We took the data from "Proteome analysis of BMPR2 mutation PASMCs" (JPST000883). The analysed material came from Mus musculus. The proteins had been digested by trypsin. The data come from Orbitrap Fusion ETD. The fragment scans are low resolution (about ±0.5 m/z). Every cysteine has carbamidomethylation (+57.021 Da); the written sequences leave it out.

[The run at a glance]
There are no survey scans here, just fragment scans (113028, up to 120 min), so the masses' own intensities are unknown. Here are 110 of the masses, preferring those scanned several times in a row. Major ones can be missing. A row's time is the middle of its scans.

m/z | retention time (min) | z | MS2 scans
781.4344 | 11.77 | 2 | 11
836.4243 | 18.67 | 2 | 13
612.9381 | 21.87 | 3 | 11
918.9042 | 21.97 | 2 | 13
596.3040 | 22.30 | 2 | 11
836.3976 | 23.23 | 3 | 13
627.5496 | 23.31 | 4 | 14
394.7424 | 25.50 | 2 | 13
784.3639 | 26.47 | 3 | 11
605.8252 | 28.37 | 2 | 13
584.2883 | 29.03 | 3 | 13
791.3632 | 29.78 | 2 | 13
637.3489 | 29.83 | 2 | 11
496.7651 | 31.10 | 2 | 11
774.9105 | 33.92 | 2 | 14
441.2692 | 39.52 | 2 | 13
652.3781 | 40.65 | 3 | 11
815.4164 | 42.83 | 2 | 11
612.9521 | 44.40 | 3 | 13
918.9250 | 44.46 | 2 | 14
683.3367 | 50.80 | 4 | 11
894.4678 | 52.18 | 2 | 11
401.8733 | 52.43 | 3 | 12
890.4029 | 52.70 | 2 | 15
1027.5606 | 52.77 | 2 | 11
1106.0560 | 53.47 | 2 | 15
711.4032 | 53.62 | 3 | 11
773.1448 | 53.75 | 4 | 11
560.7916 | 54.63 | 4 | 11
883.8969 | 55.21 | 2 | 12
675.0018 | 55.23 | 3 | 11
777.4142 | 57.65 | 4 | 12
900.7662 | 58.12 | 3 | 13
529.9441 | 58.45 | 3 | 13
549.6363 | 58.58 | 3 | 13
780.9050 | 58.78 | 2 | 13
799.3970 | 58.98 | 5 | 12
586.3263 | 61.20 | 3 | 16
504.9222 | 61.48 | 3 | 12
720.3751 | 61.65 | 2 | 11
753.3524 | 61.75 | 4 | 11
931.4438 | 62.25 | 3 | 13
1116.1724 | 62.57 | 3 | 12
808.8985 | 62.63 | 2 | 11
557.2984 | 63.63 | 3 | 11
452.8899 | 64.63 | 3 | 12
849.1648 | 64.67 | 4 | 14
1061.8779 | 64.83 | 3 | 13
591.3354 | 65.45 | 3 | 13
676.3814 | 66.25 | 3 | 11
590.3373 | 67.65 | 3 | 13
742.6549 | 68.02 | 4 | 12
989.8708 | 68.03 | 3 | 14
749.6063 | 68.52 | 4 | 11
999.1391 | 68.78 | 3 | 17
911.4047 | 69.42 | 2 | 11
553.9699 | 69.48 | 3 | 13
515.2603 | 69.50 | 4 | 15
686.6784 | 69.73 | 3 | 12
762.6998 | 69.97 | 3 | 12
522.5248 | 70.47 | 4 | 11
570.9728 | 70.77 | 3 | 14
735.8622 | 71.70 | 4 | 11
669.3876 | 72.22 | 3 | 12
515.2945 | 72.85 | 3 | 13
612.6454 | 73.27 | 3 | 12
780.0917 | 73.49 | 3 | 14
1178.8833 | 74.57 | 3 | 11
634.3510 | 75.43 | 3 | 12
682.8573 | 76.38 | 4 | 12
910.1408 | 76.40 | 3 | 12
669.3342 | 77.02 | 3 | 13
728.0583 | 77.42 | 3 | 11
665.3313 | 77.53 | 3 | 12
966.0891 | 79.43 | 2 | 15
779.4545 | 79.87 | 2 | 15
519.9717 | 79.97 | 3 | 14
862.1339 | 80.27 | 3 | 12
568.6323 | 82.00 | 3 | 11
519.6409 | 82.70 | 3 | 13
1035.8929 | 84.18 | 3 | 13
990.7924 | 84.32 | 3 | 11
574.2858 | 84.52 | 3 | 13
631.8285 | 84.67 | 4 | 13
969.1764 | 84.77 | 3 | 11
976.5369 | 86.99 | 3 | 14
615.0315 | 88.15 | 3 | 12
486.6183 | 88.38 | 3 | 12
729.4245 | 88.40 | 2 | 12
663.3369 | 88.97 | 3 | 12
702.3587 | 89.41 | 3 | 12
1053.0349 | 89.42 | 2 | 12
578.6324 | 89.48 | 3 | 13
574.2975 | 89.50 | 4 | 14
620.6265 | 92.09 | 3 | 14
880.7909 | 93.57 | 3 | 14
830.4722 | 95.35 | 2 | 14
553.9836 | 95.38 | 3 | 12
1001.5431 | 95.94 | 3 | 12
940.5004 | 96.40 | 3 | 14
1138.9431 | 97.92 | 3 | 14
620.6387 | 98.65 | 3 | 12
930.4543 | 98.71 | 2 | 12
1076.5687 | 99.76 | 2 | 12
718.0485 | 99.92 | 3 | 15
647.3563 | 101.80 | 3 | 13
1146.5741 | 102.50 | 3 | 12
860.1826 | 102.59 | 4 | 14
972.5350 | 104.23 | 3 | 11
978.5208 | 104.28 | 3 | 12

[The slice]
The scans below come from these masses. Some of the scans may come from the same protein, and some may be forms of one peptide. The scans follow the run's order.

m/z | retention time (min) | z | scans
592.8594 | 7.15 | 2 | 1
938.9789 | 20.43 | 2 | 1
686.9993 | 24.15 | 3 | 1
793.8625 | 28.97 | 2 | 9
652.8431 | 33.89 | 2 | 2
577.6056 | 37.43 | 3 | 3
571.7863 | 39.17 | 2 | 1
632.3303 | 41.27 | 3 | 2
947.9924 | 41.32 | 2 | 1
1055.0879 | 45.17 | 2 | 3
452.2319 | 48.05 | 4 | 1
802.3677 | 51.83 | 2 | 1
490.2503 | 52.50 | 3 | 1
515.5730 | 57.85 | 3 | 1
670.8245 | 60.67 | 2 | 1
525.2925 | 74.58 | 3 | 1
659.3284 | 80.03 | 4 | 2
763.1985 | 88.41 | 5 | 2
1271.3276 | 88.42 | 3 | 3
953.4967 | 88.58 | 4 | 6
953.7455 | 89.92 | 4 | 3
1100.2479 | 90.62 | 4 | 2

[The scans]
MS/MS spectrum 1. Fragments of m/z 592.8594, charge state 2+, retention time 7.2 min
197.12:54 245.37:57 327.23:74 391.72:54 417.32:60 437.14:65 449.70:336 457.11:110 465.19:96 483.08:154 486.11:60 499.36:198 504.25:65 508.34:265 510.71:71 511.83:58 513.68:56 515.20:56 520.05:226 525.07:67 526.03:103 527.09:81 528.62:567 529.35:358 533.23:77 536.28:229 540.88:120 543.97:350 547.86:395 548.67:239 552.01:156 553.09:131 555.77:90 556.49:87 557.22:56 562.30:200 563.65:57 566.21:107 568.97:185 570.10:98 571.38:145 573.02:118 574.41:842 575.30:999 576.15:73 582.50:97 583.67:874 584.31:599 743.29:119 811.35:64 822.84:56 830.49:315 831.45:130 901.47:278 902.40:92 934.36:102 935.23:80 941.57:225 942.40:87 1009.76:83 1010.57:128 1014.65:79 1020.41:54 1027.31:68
Peak annotations: 528.62 [y4], 743.29 [y6 +TN], 830.49 [y7 +S], 901.47 [y8 +A], 1014.65 [y9 +I], 941.57 [b9], 520.05 [b10^2 +P], 327.23 [a4], 583.67 [p-H2O^2], 831.45 [y7 M+1], 902.40 [y8 M+1], 942.40 [b9 M+1]
Candidate: VAIASTNKRPK - 0.99

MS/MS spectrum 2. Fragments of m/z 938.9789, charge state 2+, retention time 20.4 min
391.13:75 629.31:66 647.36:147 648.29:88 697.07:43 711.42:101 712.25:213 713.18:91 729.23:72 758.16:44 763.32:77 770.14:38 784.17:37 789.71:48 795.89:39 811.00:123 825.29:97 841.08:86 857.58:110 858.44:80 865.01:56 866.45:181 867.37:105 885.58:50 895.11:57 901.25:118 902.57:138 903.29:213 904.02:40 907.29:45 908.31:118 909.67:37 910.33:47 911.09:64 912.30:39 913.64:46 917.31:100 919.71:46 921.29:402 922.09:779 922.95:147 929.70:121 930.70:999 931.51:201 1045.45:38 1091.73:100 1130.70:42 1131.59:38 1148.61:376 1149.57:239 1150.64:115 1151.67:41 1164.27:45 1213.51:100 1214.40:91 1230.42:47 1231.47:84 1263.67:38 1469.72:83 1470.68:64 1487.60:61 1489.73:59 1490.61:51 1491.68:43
Peak annotations: 391.13 [y3 +PFK], 647.36 [y5 +KK], 1091.73 [y9], 1148.61 [y10 +G], 1263.67 [y11 +D], 697.07 [y12^2 +E], 1489.73 [y13 +P], 811.00 [y14^2 +M], 729.23 [b6], 1230.42 [b11], 629.31 [y5-H2O], 1130.70 [y10-H2O], 711.42 [b6-H2O], 712.25 [b6-NH3], 1213.51 [b11-NH3], 1469.72 [b13-NH3], 713.18 [b6-NH3 M+1], 1149.57 [y10 M+1], 1214.40 [b11-NH3 M+1], 1470.68 [b13-NH3 M+1], 1490.61 [y13 M+1]
Candidate: QKMPEDGLSEDKKPFK - 0.99

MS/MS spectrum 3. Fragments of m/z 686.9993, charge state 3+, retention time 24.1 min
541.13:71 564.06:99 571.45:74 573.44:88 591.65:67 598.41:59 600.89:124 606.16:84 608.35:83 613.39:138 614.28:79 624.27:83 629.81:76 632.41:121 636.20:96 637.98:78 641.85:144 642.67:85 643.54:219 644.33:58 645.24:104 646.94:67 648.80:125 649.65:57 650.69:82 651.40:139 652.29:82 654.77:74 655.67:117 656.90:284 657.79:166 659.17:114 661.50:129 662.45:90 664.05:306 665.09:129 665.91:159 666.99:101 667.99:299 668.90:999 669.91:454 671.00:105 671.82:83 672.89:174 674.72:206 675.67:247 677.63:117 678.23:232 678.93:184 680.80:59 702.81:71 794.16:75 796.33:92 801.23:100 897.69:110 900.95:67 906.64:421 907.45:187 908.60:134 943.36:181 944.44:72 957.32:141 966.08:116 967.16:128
Peak annotations: 796.33 [y7], 943.36 [y8 +F], 672.89 [y11^2 +YTH], 794.16 [y13^2 +EI], 966.08 [y16^2 +DTK], 906.64 [b15^2], 944.44 [y8 M+1]
Candidate: KDTKEIYTHFTCATDTK - 0.99

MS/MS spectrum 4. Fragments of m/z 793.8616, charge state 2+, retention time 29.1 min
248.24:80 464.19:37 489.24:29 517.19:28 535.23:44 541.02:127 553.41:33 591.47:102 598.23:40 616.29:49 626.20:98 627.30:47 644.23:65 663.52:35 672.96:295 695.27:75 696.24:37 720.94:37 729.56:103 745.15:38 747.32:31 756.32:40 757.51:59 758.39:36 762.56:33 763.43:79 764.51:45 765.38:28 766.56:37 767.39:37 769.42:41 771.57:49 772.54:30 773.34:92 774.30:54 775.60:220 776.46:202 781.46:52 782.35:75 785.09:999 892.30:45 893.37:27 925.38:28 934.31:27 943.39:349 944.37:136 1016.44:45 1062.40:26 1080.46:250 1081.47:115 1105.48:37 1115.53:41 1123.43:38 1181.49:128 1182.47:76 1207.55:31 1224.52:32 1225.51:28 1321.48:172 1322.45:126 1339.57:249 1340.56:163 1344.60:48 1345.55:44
Relative to scan 3, this peptide measures about 472.27 Da lighter. Recurring here: scan 3's y8 and y11^2. Moved by the same mass, divided by the ion's charge: that scan's y16^2 to 729.56 (y12^2 here).
Peak annotations: 248.24 [y2 +TK], 464.19 [y4 +TD], 535.23 [y5 +A], 695.27 [y6 +C], 943.39 [y8 +FT], 1080.46 [y9 +H], 541.02 [y9^2], 1181.49 [y10 +T], 591.47 [y10^2], 1344.60 [y11 +Y], 672.96 [y11^2], 729.56 [y12^2 +I], 644.23 [b5], 892.30 [b7 +FT], 1123.43 [b9 +CA], 1224.52 [b10 +T], 1339.57 [b11 +D], 517.19 [y5-H2O], 925.38 [y8-H2O], 1062.40 [y9-H2O], 489.24 [b4-H2O], 626.20 [b5-H2O], 773.34 [b6-H2O], 1105.48 [b9-H2O], 1321.48 [b11-H2O], 616.29 [a5], 763.43 [a6], 785.09 [p-H2O^2], 696.24 [y6 M+1], 774.30 [b6-H2O M+1], 893.37 [b7 M+1], 944.37 [y8 M+1], 1081.47 [y9 M+1], 1182.47 [y10 M+1], 1225.51 [b10 M+1], 1322.45 [b11-H2O M+1], 1340.56 [b11 M+1], 1345.55 [y11 M+1]
Candidate: EIYTHFTCATDTK - 0.99

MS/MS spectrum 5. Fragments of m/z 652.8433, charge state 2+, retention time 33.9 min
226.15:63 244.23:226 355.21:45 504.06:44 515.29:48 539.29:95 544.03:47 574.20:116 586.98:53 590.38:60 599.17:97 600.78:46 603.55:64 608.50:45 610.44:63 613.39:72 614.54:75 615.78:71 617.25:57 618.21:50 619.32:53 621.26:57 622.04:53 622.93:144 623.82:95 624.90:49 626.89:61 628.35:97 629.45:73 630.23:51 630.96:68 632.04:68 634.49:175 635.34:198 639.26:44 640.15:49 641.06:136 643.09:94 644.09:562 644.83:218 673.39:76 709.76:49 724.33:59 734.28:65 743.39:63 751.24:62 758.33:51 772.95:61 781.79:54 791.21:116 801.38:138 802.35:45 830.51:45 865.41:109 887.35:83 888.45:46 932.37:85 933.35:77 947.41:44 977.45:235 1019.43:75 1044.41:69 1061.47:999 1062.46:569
Peak annotations: 244.23 [y2 +PK], 504.06 [y4 +ME], 574.20 [b5], 673.39 [b6 +V], 801.38 [b7 +Q], 932.37 [b8 +M], 1061.47 [b9 +E], 226.15 [y2-H2O], 355.21 [y3-H2O], 1044.41 [b9-NH3], 644.09 [p-H2O^2], 802.35 [b7 M+1], 1062.46 [b9 M+1]
Candidate: RGVFNVQMEPK - 0.70

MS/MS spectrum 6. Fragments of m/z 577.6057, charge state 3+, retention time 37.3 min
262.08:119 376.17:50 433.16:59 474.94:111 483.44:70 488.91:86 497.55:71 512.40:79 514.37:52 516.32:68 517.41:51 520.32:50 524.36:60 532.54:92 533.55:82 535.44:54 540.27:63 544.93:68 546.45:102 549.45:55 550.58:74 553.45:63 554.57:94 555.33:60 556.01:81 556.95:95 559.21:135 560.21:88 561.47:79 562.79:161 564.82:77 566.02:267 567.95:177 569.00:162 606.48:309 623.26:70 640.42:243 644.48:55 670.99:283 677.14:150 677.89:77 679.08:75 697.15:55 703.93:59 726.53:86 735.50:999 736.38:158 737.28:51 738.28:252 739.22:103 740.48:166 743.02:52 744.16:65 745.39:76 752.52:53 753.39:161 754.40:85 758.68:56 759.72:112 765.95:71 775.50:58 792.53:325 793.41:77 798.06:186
Peak annotations: 623.26 [y5], 738.28 [y6 +D], 606.48 [y10^2], 670.99 [y11^2 +E], 735.50 [y12^2 +E], 792.53 [y13^2 +N], 262.08 [b2 +FN], 520.32 [b4 +EE], 739.22 [y6 M+1]
Candidate: FNEEFRAVDSEYPK - 0.99

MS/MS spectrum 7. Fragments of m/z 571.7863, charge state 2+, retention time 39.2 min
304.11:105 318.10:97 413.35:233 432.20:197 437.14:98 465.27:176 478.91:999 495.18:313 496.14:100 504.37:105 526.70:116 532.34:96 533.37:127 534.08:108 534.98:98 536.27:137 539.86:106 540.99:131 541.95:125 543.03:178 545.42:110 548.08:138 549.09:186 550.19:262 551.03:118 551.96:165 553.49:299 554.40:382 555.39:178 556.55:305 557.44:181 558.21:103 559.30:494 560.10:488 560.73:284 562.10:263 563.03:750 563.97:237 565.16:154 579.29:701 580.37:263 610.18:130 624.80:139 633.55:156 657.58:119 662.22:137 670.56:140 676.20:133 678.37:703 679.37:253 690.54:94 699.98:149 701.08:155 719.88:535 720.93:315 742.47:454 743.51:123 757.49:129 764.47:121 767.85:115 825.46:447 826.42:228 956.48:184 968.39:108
Peak annotations: 304.11 [y2 +ER], 432.20 [y3 +K], 579.29 [y4 +F], 678.37 [y5 +V], 825.46 [y6 +F], 413.35 [y6^2], 956.48 [y7 +M], 478.91 [y7^2], 318.10 [b3 +GEM], 968.39 [b8], 563.03 [p-H2O^2], 580.37 [y4 M+1], 679.37 [y5 M+1], 826.42 [y6 M+1]
Candidate: GEMFVFKER - 0.99

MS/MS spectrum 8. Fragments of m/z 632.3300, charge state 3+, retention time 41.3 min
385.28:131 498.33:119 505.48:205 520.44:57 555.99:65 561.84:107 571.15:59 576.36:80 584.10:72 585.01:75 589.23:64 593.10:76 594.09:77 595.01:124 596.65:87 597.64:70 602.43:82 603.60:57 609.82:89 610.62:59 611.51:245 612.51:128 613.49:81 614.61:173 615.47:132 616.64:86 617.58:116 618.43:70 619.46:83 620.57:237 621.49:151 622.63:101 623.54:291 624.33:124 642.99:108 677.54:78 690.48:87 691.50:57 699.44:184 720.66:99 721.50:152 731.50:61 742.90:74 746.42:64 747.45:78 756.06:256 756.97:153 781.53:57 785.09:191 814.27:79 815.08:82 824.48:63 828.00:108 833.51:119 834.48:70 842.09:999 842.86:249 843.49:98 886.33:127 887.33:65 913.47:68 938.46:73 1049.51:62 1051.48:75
Peak annotations: 498.33 [y4], 611.51 [y5 +I], 505.48 [y9^2], 886.33 [b9], 642.99 [b13^2], 385.28 [y3 or b4], 756.06 [y14^2 or b15^2], 612.51 [y5 M+1], 887.33 [b9 M+1]
Candidate: RGGNNNGSEPSDVIIPLR - 0.90

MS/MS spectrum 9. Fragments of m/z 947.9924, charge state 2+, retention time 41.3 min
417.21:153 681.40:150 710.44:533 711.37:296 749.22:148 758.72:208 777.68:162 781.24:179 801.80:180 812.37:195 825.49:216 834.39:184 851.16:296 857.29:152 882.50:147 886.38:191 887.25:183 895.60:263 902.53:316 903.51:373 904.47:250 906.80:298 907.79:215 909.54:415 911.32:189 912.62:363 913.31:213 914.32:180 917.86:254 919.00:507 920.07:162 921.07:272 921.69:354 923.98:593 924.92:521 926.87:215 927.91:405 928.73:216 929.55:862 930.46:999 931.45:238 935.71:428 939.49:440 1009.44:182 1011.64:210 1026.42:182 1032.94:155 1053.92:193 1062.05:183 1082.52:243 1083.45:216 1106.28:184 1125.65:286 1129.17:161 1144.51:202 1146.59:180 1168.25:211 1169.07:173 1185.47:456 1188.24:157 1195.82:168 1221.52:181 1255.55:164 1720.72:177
Peak annotations: 710.44 [y6], 825.49 [y7 +D], 912.62 [y8 +S], 1009.44 [y9 +P], 886.38 [b9], 1185.47 [b12 +PSD], 1720.72 [b17], 895.60 [y8-NH3], 711.37 [y6 M+1]
Candidate: RGGNNNGSEPSDVIIPLR - 0.90

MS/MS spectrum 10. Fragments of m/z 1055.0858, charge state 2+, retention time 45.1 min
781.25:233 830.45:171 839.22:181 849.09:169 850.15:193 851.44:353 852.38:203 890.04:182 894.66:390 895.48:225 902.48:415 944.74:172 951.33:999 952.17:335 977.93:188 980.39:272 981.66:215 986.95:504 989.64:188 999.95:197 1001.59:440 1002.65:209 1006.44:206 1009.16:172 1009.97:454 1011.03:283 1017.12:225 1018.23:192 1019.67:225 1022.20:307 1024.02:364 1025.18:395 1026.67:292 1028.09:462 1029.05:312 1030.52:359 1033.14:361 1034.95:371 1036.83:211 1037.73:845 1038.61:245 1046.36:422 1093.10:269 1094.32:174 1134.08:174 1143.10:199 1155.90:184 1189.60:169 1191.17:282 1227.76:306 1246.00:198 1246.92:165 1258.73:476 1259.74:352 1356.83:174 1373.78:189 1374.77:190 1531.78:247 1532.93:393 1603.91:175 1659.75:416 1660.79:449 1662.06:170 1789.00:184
Peak annotations: 902.48 [y8], 1001.59 [y9 +V], 1258.73 [y11 +EK], 1373.78 [y12 +D], 1531.78 [y14 +GT], 1659.75 [y16 +GA], 830.45 [y16^2], 894.66 [y17^2 +K], 951.33 [y18^2 +L], 851.44 [b9], 980.39 [b10 +E], 1189.60 [b12-H2O], 1046.36 [p-H2O^2], 852.38 [b9 M+1], 1002.65 [y9 M+1], 1259.74 [y11 M+1], 1374.77 [y12 M+1], 1660.79 [y16 M+1]
Candidate: HALKGAGTDEKVLTEIIASR - 0.99

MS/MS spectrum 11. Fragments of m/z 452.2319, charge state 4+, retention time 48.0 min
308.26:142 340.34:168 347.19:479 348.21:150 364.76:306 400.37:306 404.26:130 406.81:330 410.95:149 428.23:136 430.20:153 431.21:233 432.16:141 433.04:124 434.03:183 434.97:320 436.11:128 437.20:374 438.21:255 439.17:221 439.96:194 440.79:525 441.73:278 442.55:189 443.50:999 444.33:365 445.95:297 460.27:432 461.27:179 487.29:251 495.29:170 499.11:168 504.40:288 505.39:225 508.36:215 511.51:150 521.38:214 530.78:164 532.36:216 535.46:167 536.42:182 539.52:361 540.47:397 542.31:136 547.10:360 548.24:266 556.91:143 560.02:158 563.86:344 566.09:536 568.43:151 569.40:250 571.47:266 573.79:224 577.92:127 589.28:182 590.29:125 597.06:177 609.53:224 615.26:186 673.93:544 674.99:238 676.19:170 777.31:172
Peak annotations: 347.19 [y3 +TAR], 460.27 [y4 +L], 589.28 [y5 +E], 504.40 [y9^2], 487.29 [b4], 615.26 [b5 +Q], 308.26 [b5^2], 364.76 [b6^2 +L], 400.37 [b7^2 +A], 508.36 [b9^2 +SE], 573.79 [b10^2 +M], 609.53 [b11^2 +A], 673.93 [b12^2 +E], 461.27 [y4 M+1]
Candidate: KTQEQLASEMAELTAR - 0.99

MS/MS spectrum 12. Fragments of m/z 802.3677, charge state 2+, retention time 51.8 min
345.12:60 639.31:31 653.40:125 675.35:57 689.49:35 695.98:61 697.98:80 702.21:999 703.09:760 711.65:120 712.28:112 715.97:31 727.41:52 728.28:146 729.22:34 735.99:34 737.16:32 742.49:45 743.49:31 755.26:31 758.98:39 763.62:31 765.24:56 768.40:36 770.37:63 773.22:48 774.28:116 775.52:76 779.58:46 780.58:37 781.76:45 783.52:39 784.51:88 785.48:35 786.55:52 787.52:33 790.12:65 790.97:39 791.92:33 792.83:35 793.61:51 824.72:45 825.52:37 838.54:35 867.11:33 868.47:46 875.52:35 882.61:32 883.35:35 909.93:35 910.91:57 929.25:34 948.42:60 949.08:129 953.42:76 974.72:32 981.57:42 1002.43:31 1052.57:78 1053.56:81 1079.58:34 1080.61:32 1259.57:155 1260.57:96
Peak annotations: 675.35 [b6], 774.28 [b7 +V], 712.28 [b12^2], 1259.57 [y10 or b11]
Candidate: SKESGWVENEIYY - 0.98

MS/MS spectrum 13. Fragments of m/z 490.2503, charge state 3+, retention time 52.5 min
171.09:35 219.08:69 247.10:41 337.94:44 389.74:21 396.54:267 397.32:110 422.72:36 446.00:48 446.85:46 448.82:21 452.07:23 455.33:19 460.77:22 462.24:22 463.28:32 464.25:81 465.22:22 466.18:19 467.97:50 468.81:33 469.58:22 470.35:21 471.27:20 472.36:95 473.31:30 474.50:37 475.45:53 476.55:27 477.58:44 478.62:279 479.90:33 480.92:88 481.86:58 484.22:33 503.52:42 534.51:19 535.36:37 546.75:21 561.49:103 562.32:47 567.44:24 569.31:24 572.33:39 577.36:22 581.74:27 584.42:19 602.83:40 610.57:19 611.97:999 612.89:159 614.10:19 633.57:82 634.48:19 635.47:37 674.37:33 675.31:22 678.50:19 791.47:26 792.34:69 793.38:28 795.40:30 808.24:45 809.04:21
Peak annotations: 475.45 [y4], 561.49 [y10^2], 611.97 [y11^2 +T], 247.10 [b2 +DM], 463.28 [b4 +TD], 219.08 [a2]
Candidate: DMTDAFILSAEKK - 0.99

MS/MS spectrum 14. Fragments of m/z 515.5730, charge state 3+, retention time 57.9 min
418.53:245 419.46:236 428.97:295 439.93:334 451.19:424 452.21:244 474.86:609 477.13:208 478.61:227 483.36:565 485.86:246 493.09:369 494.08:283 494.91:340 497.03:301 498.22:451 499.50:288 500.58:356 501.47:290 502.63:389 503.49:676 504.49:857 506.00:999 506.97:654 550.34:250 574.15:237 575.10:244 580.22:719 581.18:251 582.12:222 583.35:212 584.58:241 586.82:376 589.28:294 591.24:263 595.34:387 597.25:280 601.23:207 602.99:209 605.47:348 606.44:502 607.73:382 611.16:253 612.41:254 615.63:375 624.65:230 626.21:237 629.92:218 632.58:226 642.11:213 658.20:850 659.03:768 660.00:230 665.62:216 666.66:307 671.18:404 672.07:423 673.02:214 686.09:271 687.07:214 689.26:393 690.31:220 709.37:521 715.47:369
Peak annotations: 451.19 [y3 +YLR], 580.22 [y4 +E], 709.37 [y5 +E], 485.86 [y7^2 +NF], 550.34 [y8^2 +E], 575.10 [b5], 689.26 [b6 +N], 483.36 [b8^2 +FE], 581.18 [y4 M+1], 690.31 [b6 M+1]
Candidate: MLSNENFEEYLR - 0.99

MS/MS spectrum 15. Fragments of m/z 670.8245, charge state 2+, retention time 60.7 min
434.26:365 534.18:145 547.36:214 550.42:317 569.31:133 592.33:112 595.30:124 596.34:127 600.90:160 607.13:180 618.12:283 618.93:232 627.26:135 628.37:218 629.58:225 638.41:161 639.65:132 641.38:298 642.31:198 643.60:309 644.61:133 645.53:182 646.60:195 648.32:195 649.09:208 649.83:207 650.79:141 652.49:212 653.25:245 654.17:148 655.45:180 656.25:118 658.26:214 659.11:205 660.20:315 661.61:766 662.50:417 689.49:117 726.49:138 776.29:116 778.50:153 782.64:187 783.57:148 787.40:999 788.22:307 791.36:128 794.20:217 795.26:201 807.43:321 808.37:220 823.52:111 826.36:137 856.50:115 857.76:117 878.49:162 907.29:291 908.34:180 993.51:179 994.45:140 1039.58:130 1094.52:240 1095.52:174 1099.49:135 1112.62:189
Peak annotations: 434.26 [y4], 547.36 [y5 +L], 660.20 [y6 +I], 807.43 [y7 +F], 878.49 [y8 +A], 993.51 [y9 +D], 1094.52 [y10 +T], 534.18 [b5], 794.20 [b7 +FI], 907.29 [b8 +L], 776.29 [b7-H2O], 661.61 [p-H2O^2], 908.34 [b8 M+1], 1095.52 [y10 M+1]
Candidate: DMTDAFILSAEK - 0.99

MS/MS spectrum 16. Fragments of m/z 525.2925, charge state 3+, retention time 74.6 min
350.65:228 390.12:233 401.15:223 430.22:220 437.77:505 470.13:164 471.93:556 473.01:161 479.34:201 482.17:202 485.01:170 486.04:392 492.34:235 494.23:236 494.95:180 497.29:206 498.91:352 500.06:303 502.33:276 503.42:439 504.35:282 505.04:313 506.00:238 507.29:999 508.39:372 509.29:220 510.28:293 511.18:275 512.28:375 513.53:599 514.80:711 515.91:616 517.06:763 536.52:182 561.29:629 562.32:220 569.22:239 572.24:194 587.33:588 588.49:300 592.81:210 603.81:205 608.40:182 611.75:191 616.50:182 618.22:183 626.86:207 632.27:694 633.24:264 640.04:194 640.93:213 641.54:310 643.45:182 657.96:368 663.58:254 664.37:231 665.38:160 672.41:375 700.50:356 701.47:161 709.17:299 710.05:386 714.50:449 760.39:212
Peak annotations: 430.22 [y4], 561.29 [y5 +M], 632.27 [y6 +A], 760.39 [y7 +Q], 437.77 [y8^2 +N], 494.23 [y9^2 +L], 672.41 [y13^2], 401.15 [b4], 700.50 [b7 +SVL], 350.65 [b7^2], 471.93 [b9^2 +NQ], 507.29 [b10^2 +A], 608.40 [b12^2 +MA], 657.96 [b13^2 +V], 714.50 [b14^2 +I], 587.33 [b6 or y11^2], 562.32 [y5 M+1], 633.24 [y6 M+1], 701.47 [b7 M+1]
Candidate: TEGLSVLNQAMAVIK - 0.99

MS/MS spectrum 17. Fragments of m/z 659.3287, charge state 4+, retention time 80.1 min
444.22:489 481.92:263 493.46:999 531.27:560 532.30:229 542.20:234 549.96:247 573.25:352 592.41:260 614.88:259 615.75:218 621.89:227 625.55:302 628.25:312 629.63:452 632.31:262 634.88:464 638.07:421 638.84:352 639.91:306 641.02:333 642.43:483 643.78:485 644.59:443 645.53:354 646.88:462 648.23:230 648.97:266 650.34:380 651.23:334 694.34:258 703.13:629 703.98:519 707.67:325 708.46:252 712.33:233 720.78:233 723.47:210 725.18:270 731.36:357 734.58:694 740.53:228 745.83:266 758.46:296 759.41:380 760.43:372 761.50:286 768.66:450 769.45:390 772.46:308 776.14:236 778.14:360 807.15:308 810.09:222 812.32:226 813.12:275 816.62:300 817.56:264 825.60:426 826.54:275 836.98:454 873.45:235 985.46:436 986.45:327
Peak annotations: 444.22 [y4], 531.27 [y5 +S], 759.41 [y7 +DL], 985.46 [y9 +PE], 549.96 [y10^2 +L], 643.78 [y12^2 +GM], 772.46 [y14^2 +EQ], 836.98 [y15^2 +E], 573.25 [b5], 825.60 [b15^2], 694.34 [b13-H2O^2], 632.31 [a6], 532.30 [y5 M+1], 986.45 [y9 M+1]
Candidate: QLFALSCAAEEQGMLPEDLSGVIR - 0.99

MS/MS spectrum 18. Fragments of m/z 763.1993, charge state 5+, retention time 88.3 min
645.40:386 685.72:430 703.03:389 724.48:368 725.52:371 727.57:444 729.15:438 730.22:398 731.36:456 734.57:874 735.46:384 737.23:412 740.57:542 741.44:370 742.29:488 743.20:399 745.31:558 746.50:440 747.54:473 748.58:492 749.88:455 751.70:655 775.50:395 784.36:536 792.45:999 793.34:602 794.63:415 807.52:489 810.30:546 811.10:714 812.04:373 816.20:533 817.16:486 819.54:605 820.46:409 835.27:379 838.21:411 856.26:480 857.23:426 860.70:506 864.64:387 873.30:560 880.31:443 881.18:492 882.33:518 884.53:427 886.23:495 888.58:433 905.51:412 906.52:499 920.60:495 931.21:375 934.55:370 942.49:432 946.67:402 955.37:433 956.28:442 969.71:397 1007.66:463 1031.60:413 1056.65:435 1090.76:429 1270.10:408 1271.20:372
Peak annotations: 645.40 [y6], 792.45 [y7 +F], 905.51 [y8 +L], 1090.76 [b20^2], 793.34 [y7 M+1]
Candidate: MLVVLLQANRDPDTAIDDAQVELDAQALFQAGELK selected as M+1 - 0.60

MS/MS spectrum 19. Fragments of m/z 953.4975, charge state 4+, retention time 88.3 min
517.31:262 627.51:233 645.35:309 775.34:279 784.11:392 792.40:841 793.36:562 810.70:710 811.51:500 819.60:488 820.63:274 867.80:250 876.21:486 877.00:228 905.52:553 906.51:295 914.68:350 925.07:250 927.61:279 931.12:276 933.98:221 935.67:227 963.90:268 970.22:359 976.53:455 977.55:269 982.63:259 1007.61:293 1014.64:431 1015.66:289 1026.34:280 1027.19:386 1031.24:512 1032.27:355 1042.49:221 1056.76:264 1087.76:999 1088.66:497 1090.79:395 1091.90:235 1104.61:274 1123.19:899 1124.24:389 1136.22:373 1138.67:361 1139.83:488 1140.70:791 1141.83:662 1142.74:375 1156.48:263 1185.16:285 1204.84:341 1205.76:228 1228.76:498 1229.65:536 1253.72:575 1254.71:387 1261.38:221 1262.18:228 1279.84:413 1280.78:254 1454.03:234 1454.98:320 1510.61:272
Peak annotations: 517.31 [y5], 645.35 [y6 +Q], 792.40 [y7 +F], 905.52 [y8 +L], 976.53 [y9 +A], 1104.61 [y10 +Q], 1031.24 [y19^2], 1087.76 [y20^2 +I], 1123.19 [y21^2 +A], 1279.84 [y24^2 +PDT], 982.63 [b9], 1138.67 [b10 +R], 1253.72 [b11 +D], 627.51 [b11^2], 784.11 [b14^2 +PDT], 819.60 [b15^2 +A], 876.21 [b16^2 +I], 933.98 [b17^2 +D], 1026.34 [b19^2 +DA], 1090.79 [b20^2 +Q], 1204.84 [b22^2 +VE], 1261.38 [b23^2 +L], 1454.03 [b27^2], 1510.61 [b28^2 +L], 906.51 [y8 M+1], 977.55 [y9 M+1], 1254.71 [b11 M+1]
Candidate: MLVVLLQANRDPDTAIDDAQVELDAQALFQAGELK - 0.99

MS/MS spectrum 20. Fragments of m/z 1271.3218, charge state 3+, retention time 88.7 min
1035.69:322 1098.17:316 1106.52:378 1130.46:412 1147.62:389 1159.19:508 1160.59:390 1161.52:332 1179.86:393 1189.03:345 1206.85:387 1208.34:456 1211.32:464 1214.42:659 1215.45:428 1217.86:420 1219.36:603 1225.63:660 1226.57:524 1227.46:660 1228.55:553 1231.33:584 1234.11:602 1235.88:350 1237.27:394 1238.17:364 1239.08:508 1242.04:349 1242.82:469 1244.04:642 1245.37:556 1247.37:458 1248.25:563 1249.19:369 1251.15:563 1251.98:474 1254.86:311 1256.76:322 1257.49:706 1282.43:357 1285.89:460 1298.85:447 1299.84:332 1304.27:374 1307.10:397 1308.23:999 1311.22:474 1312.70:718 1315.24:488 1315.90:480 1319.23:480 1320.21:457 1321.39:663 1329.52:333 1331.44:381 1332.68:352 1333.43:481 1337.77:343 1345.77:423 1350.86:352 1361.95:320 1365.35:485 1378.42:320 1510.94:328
Peak annotations: nothing assigned
Candidate: not identified

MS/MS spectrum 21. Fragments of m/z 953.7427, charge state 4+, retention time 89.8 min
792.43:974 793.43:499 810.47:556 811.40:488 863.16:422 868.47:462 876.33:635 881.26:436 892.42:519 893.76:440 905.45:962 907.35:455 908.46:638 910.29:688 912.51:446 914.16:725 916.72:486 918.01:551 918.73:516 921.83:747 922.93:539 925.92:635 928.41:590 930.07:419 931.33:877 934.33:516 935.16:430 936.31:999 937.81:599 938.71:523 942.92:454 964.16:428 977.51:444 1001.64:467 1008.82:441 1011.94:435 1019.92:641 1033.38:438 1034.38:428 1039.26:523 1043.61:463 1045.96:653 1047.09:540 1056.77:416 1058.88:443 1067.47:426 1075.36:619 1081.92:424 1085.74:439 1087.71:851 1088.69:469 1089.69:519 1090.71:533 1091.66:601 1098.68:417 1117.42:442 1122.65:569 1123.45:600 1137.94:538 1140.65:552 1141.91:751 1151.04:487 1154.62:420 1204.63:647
Peak annotations: 792.43 [y7], 905.45 [y8 +L], 916.72 [y17^2], 868.47 [b8], 1090.71 [b20^2], 1204.63 [b22^2 +VE], 793.43 [y7 M+1]
Candidate: MLVVLLQANRDPDTAIDDAQVELDAQ(deam)ALFQAGELK - 0.10; or MLVVLLQAN(deam)RDPDTAIDDAQVELDAQALFQAGELK - 0.10; or MLVVLLQANRDPDTAIDDAQVELDAQALFQ(deam)AGELK - 0.10; or MLVVLLQANRDPDTAIDDAQ(deam)VELDAQALFQAGELK - 0.05
The site of the modification is ambiguous.

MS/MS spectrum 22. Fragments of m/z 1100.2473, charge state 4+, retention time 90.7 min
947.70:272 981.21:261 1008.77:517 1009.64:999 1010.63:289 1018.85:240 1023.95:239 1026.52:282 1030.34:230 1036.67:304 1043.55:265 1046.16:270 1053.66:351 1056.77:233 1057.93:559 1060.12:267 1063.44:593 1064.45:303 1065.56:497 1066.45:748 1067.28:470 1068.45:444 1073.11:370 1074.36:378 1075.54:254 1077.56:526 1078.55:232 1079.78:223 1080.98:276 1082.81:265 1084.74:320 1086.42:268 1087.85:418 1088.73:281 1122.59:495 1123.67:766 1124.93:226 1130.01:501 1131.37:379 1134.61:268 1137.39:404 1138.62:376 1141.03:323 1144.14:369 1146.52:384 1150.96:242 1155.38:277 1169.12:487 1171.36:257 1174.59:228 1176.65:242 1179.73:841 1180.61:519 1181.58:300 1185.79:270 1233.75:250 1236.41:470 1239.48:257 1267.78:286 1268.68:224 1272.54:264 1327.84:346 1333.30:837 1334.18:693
Peak annotations: 1179.73 [y20^2], 1236.41 [y21^2 +I], 1134.61 [b20^2], 1267.78 [b23-H2O^2 or y32^3]
Candidate: ATEVPVSWDSFNNGDCFILDLGNNIYQWCGSGSNKFER selected as M+1 - 0.50; or ATEVPVSWDSFNN(deam)GDCFILDLGNNIYQWCGSGSNKFER - 0.15

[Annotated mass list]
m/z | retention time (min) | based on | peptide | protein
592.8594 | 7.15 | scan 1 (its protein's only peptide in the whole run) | VAIASTNKRPK | Manbal (rests on one peptide)
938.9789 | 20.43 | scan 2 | QKMPEDGLSEDKKPFK | Cald1
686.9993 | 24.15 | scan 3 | KDTKEIYTHFTCATDTK | Gnai2 (or a close relative)
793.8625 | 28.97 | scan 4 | EIYTHFTCATDTK | Gnai2 (or a close relative)
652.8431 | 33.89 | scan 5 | RGVFNVQMEPK (uncertain) | Eif2s1, if the peptide is right
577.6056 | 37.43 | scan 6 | FNEEFRAVDSEYPK | Mmp14
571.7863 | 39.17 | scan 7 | GEMFVFKER | Mmp14
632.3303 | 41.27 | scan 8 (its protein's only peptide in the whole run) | RGGNNNGSEPSDVIIPLR | Efnb2 (rests on one peptide)
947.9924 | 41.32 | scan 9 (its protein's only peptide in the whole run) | RGGNNNGSEPSDVIIPLR | Efnb2 (rests on one peptide)
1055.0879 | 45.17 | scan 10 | HALKGAGTDEKVLTEIIASR | Anxa5
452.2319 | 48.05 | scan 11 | KTQEQLASEMAELTAR | Msn
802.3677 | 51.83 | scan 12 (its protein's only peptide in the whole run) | SKESGWVENEIYY | Layn (rests on one peptide)
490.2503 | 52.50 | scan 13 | DMTDAFILSAEKK | Cyp1b1
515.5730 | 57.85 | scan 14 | MLSNENFEEYLR | Rbp1
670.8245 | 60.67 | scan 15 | DMTDAFILSAEK | Cyp1b1
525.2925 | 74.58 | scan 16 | TEGLSVLNQAMAVIK | Eif2s1
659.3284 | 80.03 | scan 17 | QLFALSCAAEEQGMLPEDLSGVIR | Gnai2
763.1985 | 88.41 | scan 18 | MLVVLLQANRDPDTAIDDAQVELDAQALFQAGELK selected as M+1 (uncertain) | Anxa5, if the peptide is right
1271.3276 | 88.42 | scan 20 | unknown | -
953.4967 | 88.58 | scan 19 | MLVVLLQANRDPDTAIDDAQVELDAQALFQAGELK | Anxa5
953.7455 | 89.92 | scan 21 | MLVVLLQANRDPDTAIDDAQVELDAQ(deam)ALFQAGELK (only a guess) | Anxa5, if the peptide is right
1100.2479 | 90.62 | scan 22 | ATEVPVSWDSFNNGDCFILDLGNNIYQWCGSGSNKFER selected as M+1 (uncertain) | Gsn, if the peptide is right

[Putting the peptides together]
- Scans 3, 4 and 17: 3 peptides of Guanine nucleotide-binding protein G(i) subunit alpha-2 (Gnai2, P08752). These scans cover residues 106-129 and 315-331 of its 355 residues. 2 of the peptides could also come from a close relative.
- Scans 6 and 7: 2 peptides of Matrix metalloproteinase-14 (Mmp14, P53690). These scans cover residues 331-339 and 438-451 of its 582 residues.
- Scans 10 and 19: 2 peptides of Annexin A5 (Anxa5, P48036). These scans cover residues 96-115 and 150-184 of its 319 residues. Scans 18 and 21 may belong here too.
- Scans 13 and 15: 2 peptides of Cytochrome P450 1B1 (Cyp1b1, Q64429). These scans cover residues 291-303 of its 543 residues.